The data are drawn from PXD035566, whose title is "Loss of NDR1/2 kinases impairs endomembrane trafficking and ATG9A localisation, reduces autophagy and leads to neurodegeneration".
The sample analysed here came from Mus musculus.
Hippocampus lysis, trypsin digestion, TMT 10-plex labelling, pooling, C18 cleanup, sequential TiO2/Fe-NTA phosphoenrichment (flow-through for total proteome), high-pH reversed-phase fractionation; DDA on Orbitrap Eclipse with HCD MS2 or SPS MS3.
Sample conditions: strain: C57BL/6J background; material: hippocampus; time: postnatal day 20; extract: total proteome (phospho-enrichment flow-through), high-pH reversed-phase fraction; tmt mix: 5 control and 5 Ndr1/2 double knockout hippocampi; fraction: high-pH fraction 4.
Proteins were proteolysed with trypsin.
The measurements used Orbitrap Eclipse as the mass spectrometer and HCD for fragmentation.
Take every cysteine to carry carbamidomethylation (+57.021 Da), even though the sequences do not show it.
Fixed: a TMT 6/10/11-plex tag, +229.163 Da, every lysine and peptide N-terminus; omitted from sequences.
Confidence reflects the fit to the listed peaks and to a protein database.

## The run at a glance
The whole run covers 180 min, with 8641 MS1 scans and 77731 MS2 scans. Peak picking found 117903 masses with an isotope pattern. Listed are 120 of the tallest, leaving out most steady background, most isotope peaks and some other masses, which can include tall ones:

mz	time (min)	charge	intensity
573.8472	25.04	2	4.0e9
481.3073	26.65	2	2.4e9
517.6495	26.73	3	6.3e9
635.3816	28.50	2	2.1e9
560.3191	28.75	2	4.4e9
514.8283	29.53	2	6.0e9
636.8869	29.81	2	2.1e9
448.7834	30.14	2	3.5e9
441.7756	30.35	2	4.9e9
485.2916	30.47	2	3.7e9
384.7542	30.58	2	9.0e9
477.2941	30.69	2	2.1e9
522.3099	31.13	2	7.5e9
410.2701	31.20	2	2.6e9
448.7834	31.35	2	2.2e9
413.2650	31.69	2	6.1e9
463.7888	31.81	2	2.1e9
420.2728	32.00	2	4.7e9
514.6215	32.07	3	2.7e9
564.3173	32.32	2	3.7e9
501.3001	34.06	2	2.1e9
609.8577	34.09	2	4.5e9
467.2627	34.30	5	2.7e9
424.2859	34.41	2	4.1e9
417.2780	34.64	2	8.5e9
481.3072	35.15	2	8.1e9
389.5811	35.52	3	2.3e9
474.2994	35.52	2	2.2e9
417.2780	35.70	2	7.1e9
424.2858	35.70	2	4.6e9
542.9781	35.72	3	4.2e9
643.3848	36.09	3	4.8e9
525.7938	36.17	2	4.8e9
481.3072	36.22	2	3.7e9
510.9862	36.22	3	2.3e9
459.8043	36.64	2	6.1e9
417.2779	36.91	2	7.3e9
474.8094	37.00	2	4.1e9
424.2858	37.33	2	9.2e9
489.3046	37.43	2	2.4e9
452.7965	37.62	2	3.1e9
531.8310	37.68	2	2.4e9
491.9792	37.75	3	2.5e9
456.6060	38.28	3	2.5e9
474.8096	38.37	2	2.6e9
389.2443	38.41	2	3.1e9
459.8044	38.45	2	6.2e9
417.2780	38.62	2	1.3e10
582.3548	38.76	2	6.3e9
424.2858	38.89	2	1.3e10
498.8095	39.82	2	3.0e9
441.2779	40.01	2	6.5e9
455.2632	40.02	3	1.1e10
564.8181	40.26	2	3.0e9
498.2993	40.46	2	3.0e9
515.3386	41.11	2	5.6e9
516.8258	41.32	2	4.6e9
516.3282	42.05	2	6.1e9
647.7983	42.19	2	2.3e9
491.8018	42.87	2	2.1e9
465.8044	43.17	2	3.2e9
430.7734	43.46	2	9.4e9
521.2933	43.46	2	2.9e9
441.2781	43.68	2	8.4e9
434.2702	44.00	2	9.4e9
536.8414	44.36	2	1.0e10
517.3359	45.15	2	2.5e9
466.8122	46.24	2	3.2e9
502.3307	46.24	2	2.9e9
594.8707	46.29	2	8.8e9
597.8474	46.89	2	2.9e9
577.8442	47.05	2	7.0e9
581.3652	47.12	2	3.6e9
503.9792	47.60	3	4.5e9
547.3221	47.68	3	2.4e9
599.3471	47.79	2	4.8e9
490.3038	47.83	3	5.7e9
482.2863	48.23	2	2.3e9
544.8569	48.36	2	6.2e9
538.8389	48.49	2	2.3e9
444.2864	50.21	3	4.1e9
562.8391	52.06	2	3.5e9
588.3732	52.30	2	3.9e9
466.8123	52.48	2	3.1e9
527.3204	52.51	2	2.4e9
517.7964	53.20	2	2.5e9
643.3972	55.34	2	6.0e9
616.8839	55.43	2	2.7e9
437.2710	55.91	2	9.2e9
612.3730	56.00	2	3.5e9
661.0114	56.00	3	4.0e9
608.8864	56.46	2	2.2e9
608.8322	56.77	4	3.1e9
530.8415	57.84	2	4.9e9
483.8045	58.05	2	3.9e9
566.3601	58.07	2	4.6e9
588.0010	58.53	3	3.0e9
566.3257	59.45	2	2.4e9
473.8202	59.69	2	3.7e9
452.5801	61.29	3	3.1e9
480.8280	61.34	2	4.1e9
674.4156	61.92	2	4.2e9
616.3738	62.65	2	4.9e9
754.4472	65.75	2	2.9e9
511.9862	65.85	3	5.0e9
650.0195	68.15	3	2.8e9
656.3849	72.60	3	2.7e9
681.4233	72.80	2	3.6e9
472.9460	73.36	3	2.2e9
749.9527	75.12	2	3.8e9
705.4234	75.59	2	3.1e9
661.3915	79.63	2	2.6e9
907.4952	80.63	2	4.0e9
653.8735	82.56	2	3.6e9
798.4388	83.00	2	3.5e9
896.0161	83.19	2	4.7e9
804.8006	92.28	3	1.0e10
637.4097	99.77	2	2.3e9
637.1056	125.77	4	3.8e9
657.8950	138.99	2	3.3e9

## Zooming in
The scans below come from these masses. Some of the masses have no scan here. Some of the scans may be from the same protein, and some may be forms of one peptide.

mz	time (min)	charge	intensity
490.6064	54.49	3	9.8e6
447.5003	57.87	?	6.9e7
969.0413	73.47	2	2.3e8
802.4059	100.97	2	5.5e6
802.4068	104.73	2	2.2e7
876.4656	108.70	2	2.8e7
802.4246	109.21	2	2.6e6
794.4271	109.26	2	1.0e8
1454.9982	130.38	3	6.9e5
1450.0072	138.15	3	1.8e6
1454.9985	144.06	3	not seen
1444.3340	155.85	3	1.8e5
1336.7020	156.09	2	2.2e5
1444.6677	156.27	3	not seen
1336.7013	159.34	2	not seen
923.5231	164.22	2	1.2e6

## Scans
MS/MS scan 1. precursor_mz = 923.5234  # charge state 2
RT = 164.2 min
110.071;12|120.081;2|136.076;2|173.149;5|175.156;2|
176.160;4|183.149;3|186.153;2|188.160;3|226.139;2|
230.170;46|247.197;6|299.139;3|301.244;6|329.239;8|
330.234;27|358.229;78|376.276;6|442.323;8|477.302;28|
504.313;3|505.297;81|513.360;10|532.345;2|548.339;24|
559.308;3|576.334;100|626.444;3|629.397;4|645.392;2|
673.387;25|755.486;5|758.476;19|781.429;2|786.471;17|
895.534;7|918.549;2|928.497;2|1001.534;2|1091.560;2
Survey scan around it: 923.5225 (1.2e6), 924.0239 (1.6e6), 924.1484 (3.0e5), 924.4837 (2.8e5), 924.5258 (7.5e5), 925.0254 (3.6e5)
Assigned peaks: 230.170 [cleaved tag] | 513.360 [b3] | 442.323 [b2] | 329.239 [b1] | 376.276 [y1] | 301.244 [a1] | 755.486 [b5] | 626.444 [b4] | 120.081 [immonium F] | 136.076 [immonium Y] | 918.549 [b6] | 928.497 [y5] | 781.429 [y4] | 1091.560 [y6]
Best hit: VLAIEYFFEEK 0.90
Source protein: Copine-6 (Cpne6, Q9Z140)

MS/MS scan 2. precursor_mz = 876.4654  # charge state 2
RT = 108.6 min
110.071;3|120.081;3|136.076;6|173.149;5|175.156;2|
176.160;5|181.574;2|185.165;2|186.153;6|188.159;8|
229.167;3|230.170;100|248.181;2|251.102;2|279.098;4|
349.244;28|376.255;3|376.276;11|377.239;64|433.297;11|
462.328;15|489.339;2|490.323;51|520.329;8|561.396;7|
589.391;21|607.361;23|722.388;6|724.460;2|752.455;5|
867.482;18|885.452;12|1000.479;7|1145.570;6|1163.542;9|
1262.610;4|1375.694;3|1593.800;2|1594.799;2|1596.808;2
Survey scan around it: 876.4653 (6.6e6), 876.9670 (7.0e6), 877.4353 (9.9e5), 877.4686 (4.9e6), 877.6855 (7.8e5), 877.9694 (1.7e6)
Assigned peaks: 230.170 [cleaved tag] | 377.239 [b1] | 490.323 [b2] | 349.244 [a1] | 607.361 [y4] | 589.391 [b3] | 867.482 [b5] | 462.328 [a2] | 885.452 [y6] | 433.297 [y2] | 376.276 [y1] | 1163.542 [y8] | 520.329 [y3] | 561.396 [a3] | 1000.479 [y7] | 1145.570 [b7] | 722.388 [y5] | 136.076 [immonium Y] | 752.455 [b4] | 1262.610 [y9] | 279.098 [int(YD)] | 120.081 [immonium F] | 1375.694 [y10] | 251.102 [int(YD-28)] | 724.460 [a4]
Best hit: FLVYDYDSSGK 0.99
Source protein: Copine-6 (Cpne6, Q9Z140)

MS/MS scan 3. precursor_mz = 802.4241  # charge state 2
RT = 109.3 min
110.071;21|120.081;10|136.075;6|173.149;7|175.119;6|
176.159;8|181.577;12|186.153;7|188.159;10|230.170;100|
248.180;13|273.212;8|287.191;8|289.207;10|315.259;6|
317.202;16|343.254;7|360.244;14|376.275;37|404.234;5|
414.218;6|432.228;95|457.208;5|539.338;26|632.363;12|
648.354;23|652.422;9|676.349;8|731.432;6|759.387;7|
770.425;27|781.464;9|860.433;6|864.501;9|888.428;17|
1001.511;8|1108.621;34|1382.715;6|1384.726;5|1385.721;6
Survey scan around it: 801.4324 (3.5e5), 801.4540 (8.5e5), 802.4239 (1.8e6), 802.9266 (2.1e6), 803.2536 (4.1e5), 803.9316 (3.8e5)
Assigned peaks: 230.170 [cleaved tag] | 432.228 [b2] | 376.275 [y1] | 1108.621 [y7-64] | 770.425 [p-64^2+] | 539.338 [y2] | 648.354 [a4] | 888.428 [b6-64] | 317.202 [b1] | 120.081 [immonium F] | 289.207 [a1] | 652.422 [y3] | 781.464 [y4] | 864.501 [y5-64] | 676.349 [b4] | 1001.511 [b7-64] | 759.387 [b5-64] | 136.075 [immonium Y] | 414.218 [b2-18] | 404.234 [a2]
Best hit: SDPFM(+15.99)EIYK 0.99
Source protein: Copine-6 (Cpne6, Q9Z140)

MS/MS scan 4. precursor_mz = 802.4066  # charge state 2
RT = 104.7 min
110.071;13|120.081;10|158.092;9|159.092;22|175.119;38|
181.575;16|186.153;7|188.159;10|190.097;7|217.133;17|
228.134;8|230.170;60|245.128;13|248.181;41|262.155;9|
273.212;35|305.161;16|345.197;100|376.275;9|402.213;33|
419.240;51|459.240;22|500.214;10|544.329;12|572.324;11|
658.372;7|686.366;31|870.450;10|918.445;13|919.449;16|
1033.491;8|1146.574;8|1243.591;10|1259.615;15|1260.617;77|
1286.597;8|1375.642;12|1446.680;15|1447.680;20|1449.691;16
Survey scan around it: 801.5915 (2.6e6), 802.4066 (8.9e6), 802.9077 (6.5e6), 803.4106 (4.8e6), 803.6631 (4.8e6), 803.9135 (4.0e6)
Assigned peaks: 345.197 [b1] | 230.170 [cleaved tag] | 419.240 [y3] | 175.119 [y1] | 402.213 [y3-17] | 686.366 [b4] | 459.240 [b2] | 159.092 [immonium W] | 217.133 [int(PF-28)] | 305.161 [y2-17] | 1259.615 [y10] | 918.445 [y7] | 245.128 [int(PF)] | 544.329 [a3] | 572.324 [b3] | 120.081 [immonium F] | 870.450 [b6] | 500.214 [int(PSWE)] | 158.092 [y1-17] | 228.134 [int(NL)] | 658.372 [a4]
Best hit: N(+0.98)NLNPSWEPFR 0.99
Source protein: Copine-6 (Cpne6, Q9Z140)

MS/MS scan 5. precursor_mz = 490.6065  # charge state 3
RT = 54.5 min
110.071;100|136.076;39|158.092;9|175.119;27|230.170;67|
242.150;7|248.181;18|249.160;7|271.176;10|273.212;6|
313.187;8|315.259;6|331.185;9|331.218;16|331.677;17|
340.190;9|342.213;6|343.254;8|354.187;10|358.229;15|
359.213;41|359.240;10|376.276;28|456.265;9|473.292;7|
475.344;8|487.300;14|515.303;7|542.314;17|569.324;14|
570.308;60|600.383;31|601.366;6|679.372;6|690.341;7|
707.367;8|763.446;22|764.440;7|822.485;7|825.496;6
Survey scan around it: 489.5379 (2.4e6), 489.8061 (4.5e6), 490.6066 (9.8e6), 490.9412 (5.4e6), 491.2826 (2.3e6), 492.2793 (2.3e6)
Assigned peaks: 110.071 [immonium H] | 230.170 [cleaved tag] | 570.308 [b3] | 359.213 [b1] | 136.076 [immonium Y] | 600.383 [y5] | 175.119 [y1] | 763.446 [y6] | 542.314 [a3] | 331.218 [a1] | 487.300 [y4] | 359.240 [y3] | 271.176 [y2-17] | 354.187 [b4^2+] | 456.265 [b2] | 158.092 [y1-17] | 313.187 [int(LQA)] | 707.367 [b4] | 242.150 [int(LQ)] | 690.341 [b4-17] | 342.213 [y3-17] | 679.372 [a4]
Best hit: Q(+0.98)PNHYLQALR 0.55; else QPN(+0.98)HYLQALR 0.40
Source protein: Copine-6 (Cpne6, Q9Z140)

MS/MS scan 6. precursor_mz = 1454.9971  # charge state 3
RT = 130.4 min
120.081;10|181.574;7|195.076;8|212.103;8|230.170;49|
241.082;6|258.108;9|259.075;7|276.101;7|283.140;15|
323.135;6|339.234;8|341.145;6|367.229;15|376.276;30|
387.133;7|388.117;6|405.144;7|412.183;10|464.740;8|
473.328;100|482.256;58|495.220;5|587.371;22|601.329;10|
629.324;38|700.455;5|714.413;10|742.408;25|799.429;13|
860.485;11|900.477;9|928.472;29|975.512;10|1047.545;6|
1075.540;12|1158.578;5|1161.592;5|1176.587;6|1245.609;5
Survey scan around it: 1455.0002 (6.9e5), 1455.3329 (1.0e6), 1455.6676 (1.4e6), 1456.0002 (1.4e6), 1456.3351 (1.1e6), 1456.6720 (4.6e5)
Assigned peaks: 473.328 [y2] | 482.256 [b2] | 230.170 [cleaved tag] | 629.324 [b3] | 376.276 [y1] | 928.472 [b6] | 742.408 [b4] | 587.371 [y3] | 367.229 [b1] | 283.140 [int(ANP)] | 799.429 [b5] | 1075.540 [b7] | 860.485 [y5] | 412.183 [int(PGQE)] | 120.081 [immonium F] | 601.329 [a3] | 714.413 [a4] | 975.512 [y6] | 900.477 [a6] | 258.108 [int(QE)] | 212.103 [int(NP)] | 339.234 [a1] | 464.740 [b6^2+] | 276.101 [int(M(+15.99)Q)] | 405.144 [int(QEM(+15.99))] | 387.133 [int(QEM(+15.99)-18)] | 1047.545 [a7] | 1176.587 [b8] | 1158.578 [b8-18] | 1161.592 [y7] | 700.455 [y4] | 1245.609 [b9-18]
Best hit: HDFIGEFTSTFQEM(+15.99)QEGTANPGQEM(+15.99)QWDCINPK 0.90
Source protein: Copine-6 (Cpne6, Q9Z140)

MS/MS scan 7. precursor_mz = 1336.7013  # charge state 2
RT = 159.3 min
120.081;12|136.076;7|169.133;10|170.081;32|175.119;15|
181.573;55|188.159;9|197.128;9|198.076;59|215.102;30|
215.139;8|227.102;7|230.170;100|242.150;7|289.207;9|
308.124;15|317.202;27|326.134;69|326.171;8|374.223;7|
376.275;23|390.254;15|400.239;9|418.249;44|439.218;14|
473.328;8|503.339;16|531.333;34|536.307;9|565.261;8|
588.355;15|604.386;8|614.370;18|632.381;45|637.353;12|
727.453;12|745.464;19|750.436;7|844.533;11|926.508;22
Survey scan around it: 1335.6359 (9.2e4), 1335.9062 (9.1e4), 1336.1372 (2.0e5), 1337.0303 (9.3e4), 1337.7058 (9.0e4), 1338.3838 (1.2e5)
Assigned peaks: 230.170 [cleaved tag] | 632.381 [b4] | 418.249 [b2] | 531.333 [b3] | 317.202 [b1] | 926.508 [y7] | 745.464 [b5] | 614.370 [b4-18] | 503.339 [a3] | 390.254 [a2] | 175.119 [y1] | 727.453 [b5-18] | 120.081 [immonium F] | 844.533 [b6] | 289.207 [a1] | 400.239 [b2-18] | 604.386 [a4] | 136.076 [immonium Y]
Best hit: STITIVAEEVSGTNDYVQLTFR 0.90
Source protein: Copine-6 (Cpne6, Q9Z140)

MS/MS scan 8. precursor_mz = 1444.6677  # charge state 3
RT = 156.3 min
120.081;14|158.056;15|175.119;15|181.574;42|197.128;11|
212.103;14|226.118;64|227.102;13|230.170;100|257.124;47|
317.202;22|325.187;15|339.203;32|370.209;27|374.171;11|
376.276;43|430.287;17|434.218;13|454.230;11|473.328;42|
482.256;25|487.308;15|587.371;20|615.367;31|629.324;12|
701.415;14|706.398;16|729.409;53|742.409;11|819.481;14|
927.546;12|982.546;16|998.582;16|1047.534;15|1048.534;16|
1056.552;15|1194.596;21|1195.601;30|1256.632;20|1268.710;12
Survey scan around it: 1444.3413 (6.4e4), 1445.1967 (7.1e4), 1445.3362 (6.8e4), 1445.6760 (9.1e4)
Assigned peaks: 230.170 [cleaved tag] | 376.276 [y1] | 473.328 [y2] | 482.256 [b2] | 587.371 [y3] | 120.081 [immonium F] | 629.324 [b3] | 742.409 [b4]
Best hit: HDFIGEFTSTFQEMQEGTANPGQEMQWDCINPK with an M+1 precursor 0.60; else another sequence or form 0.40
Source protein: Copine-6 (Cpne6, Q9Z140), if the peptide is right

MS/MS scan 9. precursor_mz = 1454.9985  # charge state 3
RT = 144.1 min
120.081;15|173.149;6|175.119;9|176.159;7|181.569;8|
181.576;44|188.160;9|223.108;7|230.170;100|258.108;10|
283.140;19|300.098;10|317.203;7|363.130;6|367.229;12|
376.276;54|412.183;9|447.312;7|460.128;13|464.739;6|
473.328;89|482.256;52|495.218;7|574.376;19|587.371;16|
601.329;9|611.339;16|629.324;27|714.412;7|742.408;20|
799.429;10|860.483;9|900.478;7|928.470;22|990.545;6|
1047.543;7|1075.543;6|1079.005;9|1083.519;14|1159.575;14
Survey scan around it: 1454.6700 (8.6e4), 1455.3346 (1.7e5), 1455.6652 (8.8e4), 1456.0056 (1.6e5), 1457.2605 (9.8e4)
The same precursor as scan 6, but 14 min later. Shared peaks include that scan's b5, b6, b6^2+, b7, y1, y2, y3 and y5.
Assigned peaks: 230.170 [cleaved tag] | 473.328 [y2] | 376.276 [y1] | 482.256 [b2] | 629.324 [b3] | 928.470 [b6] | 742.408 [b4] | 283.140 [int(ANP)] | 587.371 [y3] | 120.081 [immonium F] | 367.229 [b1] | 799.429 [b5] | 258.108 [int(QE)] | 860.483 [y5] | 601.329 [a3] | 412.183 [int(PGQE)] | 900.478 [a6] | 714.412 [a4] | 1047.543 [a7] | 464.739 [b6^2+] | 1075.543 [b7]
Best hit: HDFIGEFTSTFQEM(+15.99)QEGTANPGQEM(+15.99)QWDCINPK 0.90
Source protein: Copine-6 (Cpne6, Q9Z140)

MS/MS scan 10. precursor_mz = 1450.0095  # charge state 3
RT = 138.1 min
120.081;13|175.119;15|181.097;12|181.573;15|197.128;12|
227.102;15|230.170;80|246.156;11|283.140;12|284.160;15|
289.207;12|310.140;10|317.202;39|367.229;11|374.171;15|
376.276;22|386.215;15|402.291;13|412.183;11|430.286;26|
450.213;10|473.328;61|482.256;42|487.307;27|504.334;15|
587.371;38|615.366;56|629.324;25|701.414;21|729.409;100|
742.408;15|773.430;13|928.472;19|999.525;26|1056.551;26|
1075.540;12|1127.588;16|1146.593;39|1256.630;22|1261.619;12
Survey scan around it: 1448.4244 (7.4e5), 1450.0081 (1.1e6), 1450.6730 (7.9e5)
Assigned peaks: 230.170 [cleaved tag] | 473.328 [y2] | 482.256 [b2] | 587.371 [y3] | 629.324 [b3] | 376.276 [y1] | 928.472 [b6] | 742.408 [b4] | 120.081 [immonium F] | 1075.540 [b7] | 283.140 [int(ANP)] | 412.183 [int(PGQE)] | 367.229 [b1]
Best hit: HDFIGEFTSTFQEM(+15.99)QEGTANPGQEMQWDCINPK with an M+1 precursor 0.30; else HDFIGEFTSTFQEMQEGTANPGQEM(+15.99)QWDCINPK with an M+1 precursor 0.30; else HDFIGEFTSTFQEMQEGTANP(+15.99)GQEMQWDCINPK with an M+1 precursor 0.15; else HDFIGEFTSTFQEMQEGTANPGQEMQW(+15.99)DCINPK with an M+1 precursor 0.10; else another sequence or form 0.15
Source protein: Copine-6 (Cpne6, Q9Z140)

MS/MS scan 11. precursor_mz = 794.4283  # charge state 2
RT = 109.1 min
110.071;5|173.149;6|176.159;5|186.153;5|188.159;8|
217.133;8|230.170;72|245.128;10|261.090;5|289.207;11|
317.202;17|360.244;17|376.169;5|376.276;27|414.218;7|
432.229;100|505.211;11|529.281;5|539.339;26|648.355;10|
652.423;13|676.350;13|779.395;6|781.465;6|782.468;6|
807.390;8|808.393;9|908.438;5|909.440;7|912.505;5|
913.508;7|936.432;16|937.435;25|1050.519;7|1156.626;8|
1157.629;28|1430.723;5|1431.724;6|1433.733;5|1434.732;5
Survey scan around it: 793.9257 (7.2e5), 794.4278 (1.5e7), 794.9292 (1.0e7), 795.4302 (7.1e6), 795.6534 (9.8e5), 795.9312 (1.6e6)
Against scan 3, the neutral mass is about 15.99 Da lighter. Shared peaks include that scan's b1, b2, b4, y1, y2, y3 and y4.
Assigned peaks: 432.229 [b2] | 230.170 [cleaved tag] | 376.276 [y1] | 539.339 [y2] | 317.202 [b1] | 936.432 [b6] | 652.423 [y3] | 676.350 [b4] | 505.211 [int(PFME)] | 289.207 [a1] | 245.128 [int(PF)] | 648.355 [a4] | 217.133 [int(PF-28)] | 807.390 [b5] | 1156.626 [y7] | 414.218 [b2-18] | 781.465 [y4] | 779.395 [a5] | 908.438 [a6] | 376.169 [int(PFM)] | 261.090 [int(ME)] | 912.505 [y5] | 529.281 [b3]
Best hit: SDPFMEIYK 0.99
Source protein: Copine-6 (Cpne6, Q9Z140)

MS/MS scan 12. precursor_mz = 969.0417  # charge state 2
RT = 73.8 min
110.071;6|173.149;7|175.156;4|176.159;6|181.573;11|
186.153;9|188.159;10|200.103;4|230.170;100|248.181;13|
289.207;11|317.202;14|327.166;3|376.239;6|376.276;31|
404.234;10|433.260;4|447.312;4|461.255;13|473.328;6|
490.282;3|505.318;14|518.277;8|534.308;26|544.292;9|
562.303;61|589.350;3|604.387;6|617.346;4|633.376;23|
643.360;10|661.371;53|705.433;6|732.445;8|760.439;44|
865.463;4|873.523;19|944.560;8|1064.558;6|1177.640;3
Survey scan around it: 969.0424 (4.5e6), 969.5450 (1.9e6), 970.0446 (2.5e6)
Assigned peaks: 230.170 [cleaved tag] | 562.303 [b4] | 661.371 [b5] | 760.439 [b6] | 376.276 [y1] | 534.308 [a4] | 633.376 [a5] | 873.523 [b7] | 317.202 [b1] | 505.318 [y2] | 461.255 [b3] | 289.207 [a1] | 643.360 [b5-18] | 404.234 [b2] | 544.292 [b4-18] | 732.445 [a6] | 944.560 [b8] | 604.387 [y3] | 376.239 [a2] | 1064.558 [y7] | 705.433 [y4] | 865.463 [y5] | 200.103 [int(AQ)] | 433.260 [a3] | 1177.640 [y8]
Best hit: SSGTVVLAQCTVEK 0.99
Source protein: Copine-6 (Cpne6, Q9Z140)

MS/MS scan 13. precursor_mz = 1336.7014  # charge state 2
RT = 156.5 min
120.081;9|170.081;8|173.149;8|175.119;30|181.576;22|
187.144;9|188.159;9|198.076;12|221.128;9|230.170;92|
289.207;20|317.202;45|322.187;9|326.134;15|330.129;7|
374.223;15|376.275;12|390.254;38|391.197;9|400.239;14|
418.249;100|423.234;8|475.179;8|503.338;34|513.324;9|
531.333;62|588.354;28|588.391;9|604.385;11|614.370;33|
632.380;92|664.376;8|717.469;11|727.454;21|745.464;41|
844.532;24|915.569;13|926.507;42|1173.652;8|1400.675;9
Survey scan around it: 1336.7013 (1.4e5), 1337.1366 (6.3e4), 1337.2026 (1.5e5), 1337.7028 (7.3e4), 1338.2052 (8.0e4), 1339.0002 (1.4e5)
Same precursor as scan 7, but 3 min earlier. Shared peaks include scan 7's b1, b2, b3, b4, b5, b6, y1 and y7.
Assigned peaks: 418.249 [b2] | 230.170 [cleaved tag] | 632.380 [b4] | 531.333 [b3] | 317.202 [b1] | 926.507 [y7] | 745.464 [b5] | 390.254 [a2] | 503.338 [a3] | 614.370 [b4-18] | 175.119 [y1] | 844.532 [b6] | 727.454 [b5-18] | 289.207 [a1] | 400.239 [b2-18] | 915.569 [b7] | 717.469 [a5] | 604.385 [a4] | 391.197 [int(YVQ)] | 120.081 [immonium F] | 513.324 [b3-18] | 322.187 [y2] | 1400.675 [y12] | 1173.652 [b9] | 423.234 [y3] | 664.376 [y5] | 330.129 [int(AEE)]
Best hit: STITIVAEEVSGTNDYVQLTFR 0.99
Source protein: Copine-6 (Cpne6, Q9Z140)

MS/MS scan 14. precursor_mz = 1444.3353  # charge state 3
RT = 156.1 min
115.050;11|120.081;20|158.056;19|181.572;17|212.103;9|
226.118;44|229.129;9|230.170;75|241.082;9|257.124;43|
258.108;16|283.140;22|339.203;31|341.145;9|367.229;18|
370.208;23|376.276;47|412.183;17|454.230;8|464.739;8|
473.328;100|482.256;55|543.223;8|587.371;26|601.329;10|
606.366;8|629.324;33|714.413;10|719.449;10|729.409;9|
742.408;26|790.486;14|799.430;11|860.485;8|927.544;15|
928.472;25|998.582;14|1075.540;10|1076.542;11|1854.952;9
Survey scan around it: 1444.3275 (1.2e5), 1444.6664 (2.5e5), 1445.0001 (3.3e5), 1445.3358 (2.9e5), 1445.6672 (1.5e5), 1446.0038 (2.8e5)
Compared with scan 6, the neutral mass is about 31.99 Da lighter. Shared peaks include that scan's b5, b6, b6^2+, b7, y1, y2, y3 and y5.
Assigned peaks: 473.328 [y2] | 230.170 [cleaved tag] | 482.256 [b2] | 376.276 [y1] | 629.324 [b3] | 742.408 [b4] | 587.371 [y3] | 928.472 [b6] | 283.140 [int(ANP)] | 120.081 [immonium F] | 367.229 [b1] | 412.183 [int(PGQE)] | 258.108 [int(QE)] | 1076.542 [b7 isotope] | 799.430 [b5] | 601.329 [a3] | 1075.540 [b7] | 714.413 [a4] | 212.103 [int(NP)] | 464.739 [b6^2+] | 543.223 [int(PGQEM)] | 860.485 [y5]
Best hit: HDFIGEFTSTFQEMQEGTANPGQEMQWDCINPK 0.90
Source protein: Copine-6 (Cpne6, Q9Z140)

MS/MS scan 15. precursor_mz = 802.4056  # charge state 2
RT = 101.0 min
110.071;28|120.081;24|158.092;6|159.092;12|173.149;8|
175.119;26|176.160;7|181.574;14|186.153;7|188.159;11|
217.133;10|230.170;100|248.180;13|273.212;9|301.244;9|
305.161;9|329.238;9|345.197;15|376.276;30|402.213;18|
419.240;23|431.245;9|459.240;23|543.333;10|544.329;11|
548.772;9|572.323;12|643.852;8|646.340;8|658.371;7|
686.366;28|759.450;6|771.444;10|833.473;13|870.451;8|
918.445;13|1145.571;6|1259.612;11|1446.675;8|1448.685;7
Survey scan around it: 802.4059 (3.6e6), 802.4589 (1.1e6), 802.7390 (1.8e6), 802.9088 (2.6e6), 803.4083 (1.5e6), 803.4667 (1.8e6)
The same precursor as scan 4, but 4 min earlier. The peaks in common include that scan's b2, b3, b4, b6, y1, y3, y7 and y10.
Assigned peaks: 230.170 [cleaved tag] | 686.366 [b4] | 175.119 [y1] | 120.081 [immonium F] | 419.240 [y3] | 459.240 [b2] | 402.213 [y3-17] | 345.197 [b1] | 918.445 [y7] | 572.323 [b3] | 159.092 [immonium W] | 544.329 [a3] | 1259.612 [y10] | 431.245 [a2] | 305.161 [y2-17] | 870.451 [b6] | 658.371 [a4] | 158.092 [y1-17] | 1145.571 [y9]
Best hit: N(+0.98)NLNPSWEPFR 0.99
Source protein: Copine-6 (Cpne6, Q9Z140)

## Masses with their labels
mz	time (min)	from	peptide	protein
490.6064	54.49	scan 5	Q(+0.98)PNHYLQALR (site uncertain)	Cpne6
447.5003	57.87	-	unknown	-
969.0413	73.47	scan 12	SSGTVVLAQCTVEK	Cpne6
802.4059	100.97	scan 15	N(+0.98)NLNPSWEPFR	Cpne6
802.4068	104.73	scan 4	N(+0.98)NLNPSWEPFR	Cpne6
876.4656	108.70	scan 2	FLVYDYDSSGK	Cpne6
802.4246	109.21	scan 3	SDPFM(+15.99)EIYK	Cpne6
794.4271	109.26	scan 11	SDPFMEIYK	Cpne6
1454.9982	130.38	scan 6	HDFIGEFTSTFQEM(+15.99)QEGTANPGQEM(+15.99)QWDCINPK	Cpne6
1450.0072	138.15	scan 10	HDFIGEFTSTFQEM(+15.99)QEGTANPGQEMQWDCINPK with an M+1 precursor (site uncertain)	Cpne6
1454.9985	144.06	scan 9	HDFIGEFTSTFQEM(+15.99)QEGTANPGQEM(+15.99)QWDCINPK	Cpne6
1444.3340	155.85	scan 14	HDFIGEFTSTFQEMQEGTANPGQEMQWDCINPK	Cpne6
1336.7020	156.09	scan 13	STITIVAEEVSGTNDYVQLTFR	Cpne6
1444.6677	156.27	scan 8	HDFIGEFTSTFQEMQEGTANPGQEMQWDCINPK with an M+1 precursor (uncertain)	Cpne6, if the peptide is right
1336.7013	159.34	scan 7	STITIVAEEVSGTNDYVQLTFR	Cpne6
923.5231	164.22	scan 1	VLAIEYFFEEK	Cpne6

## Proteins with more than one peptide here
- Scans 1, 2, 3, 4, 5, 6, 7, 9, 10, 11, 12, 13, 14 and 15: 8 peptides of Copine-6 (Cpne6, Q9Z140). These scans cover residues 74-84, 138-159, 172-180, 198-208, 225-268, 278-291 and 333-342 of its 557 residues. Scan 8 may belong here too.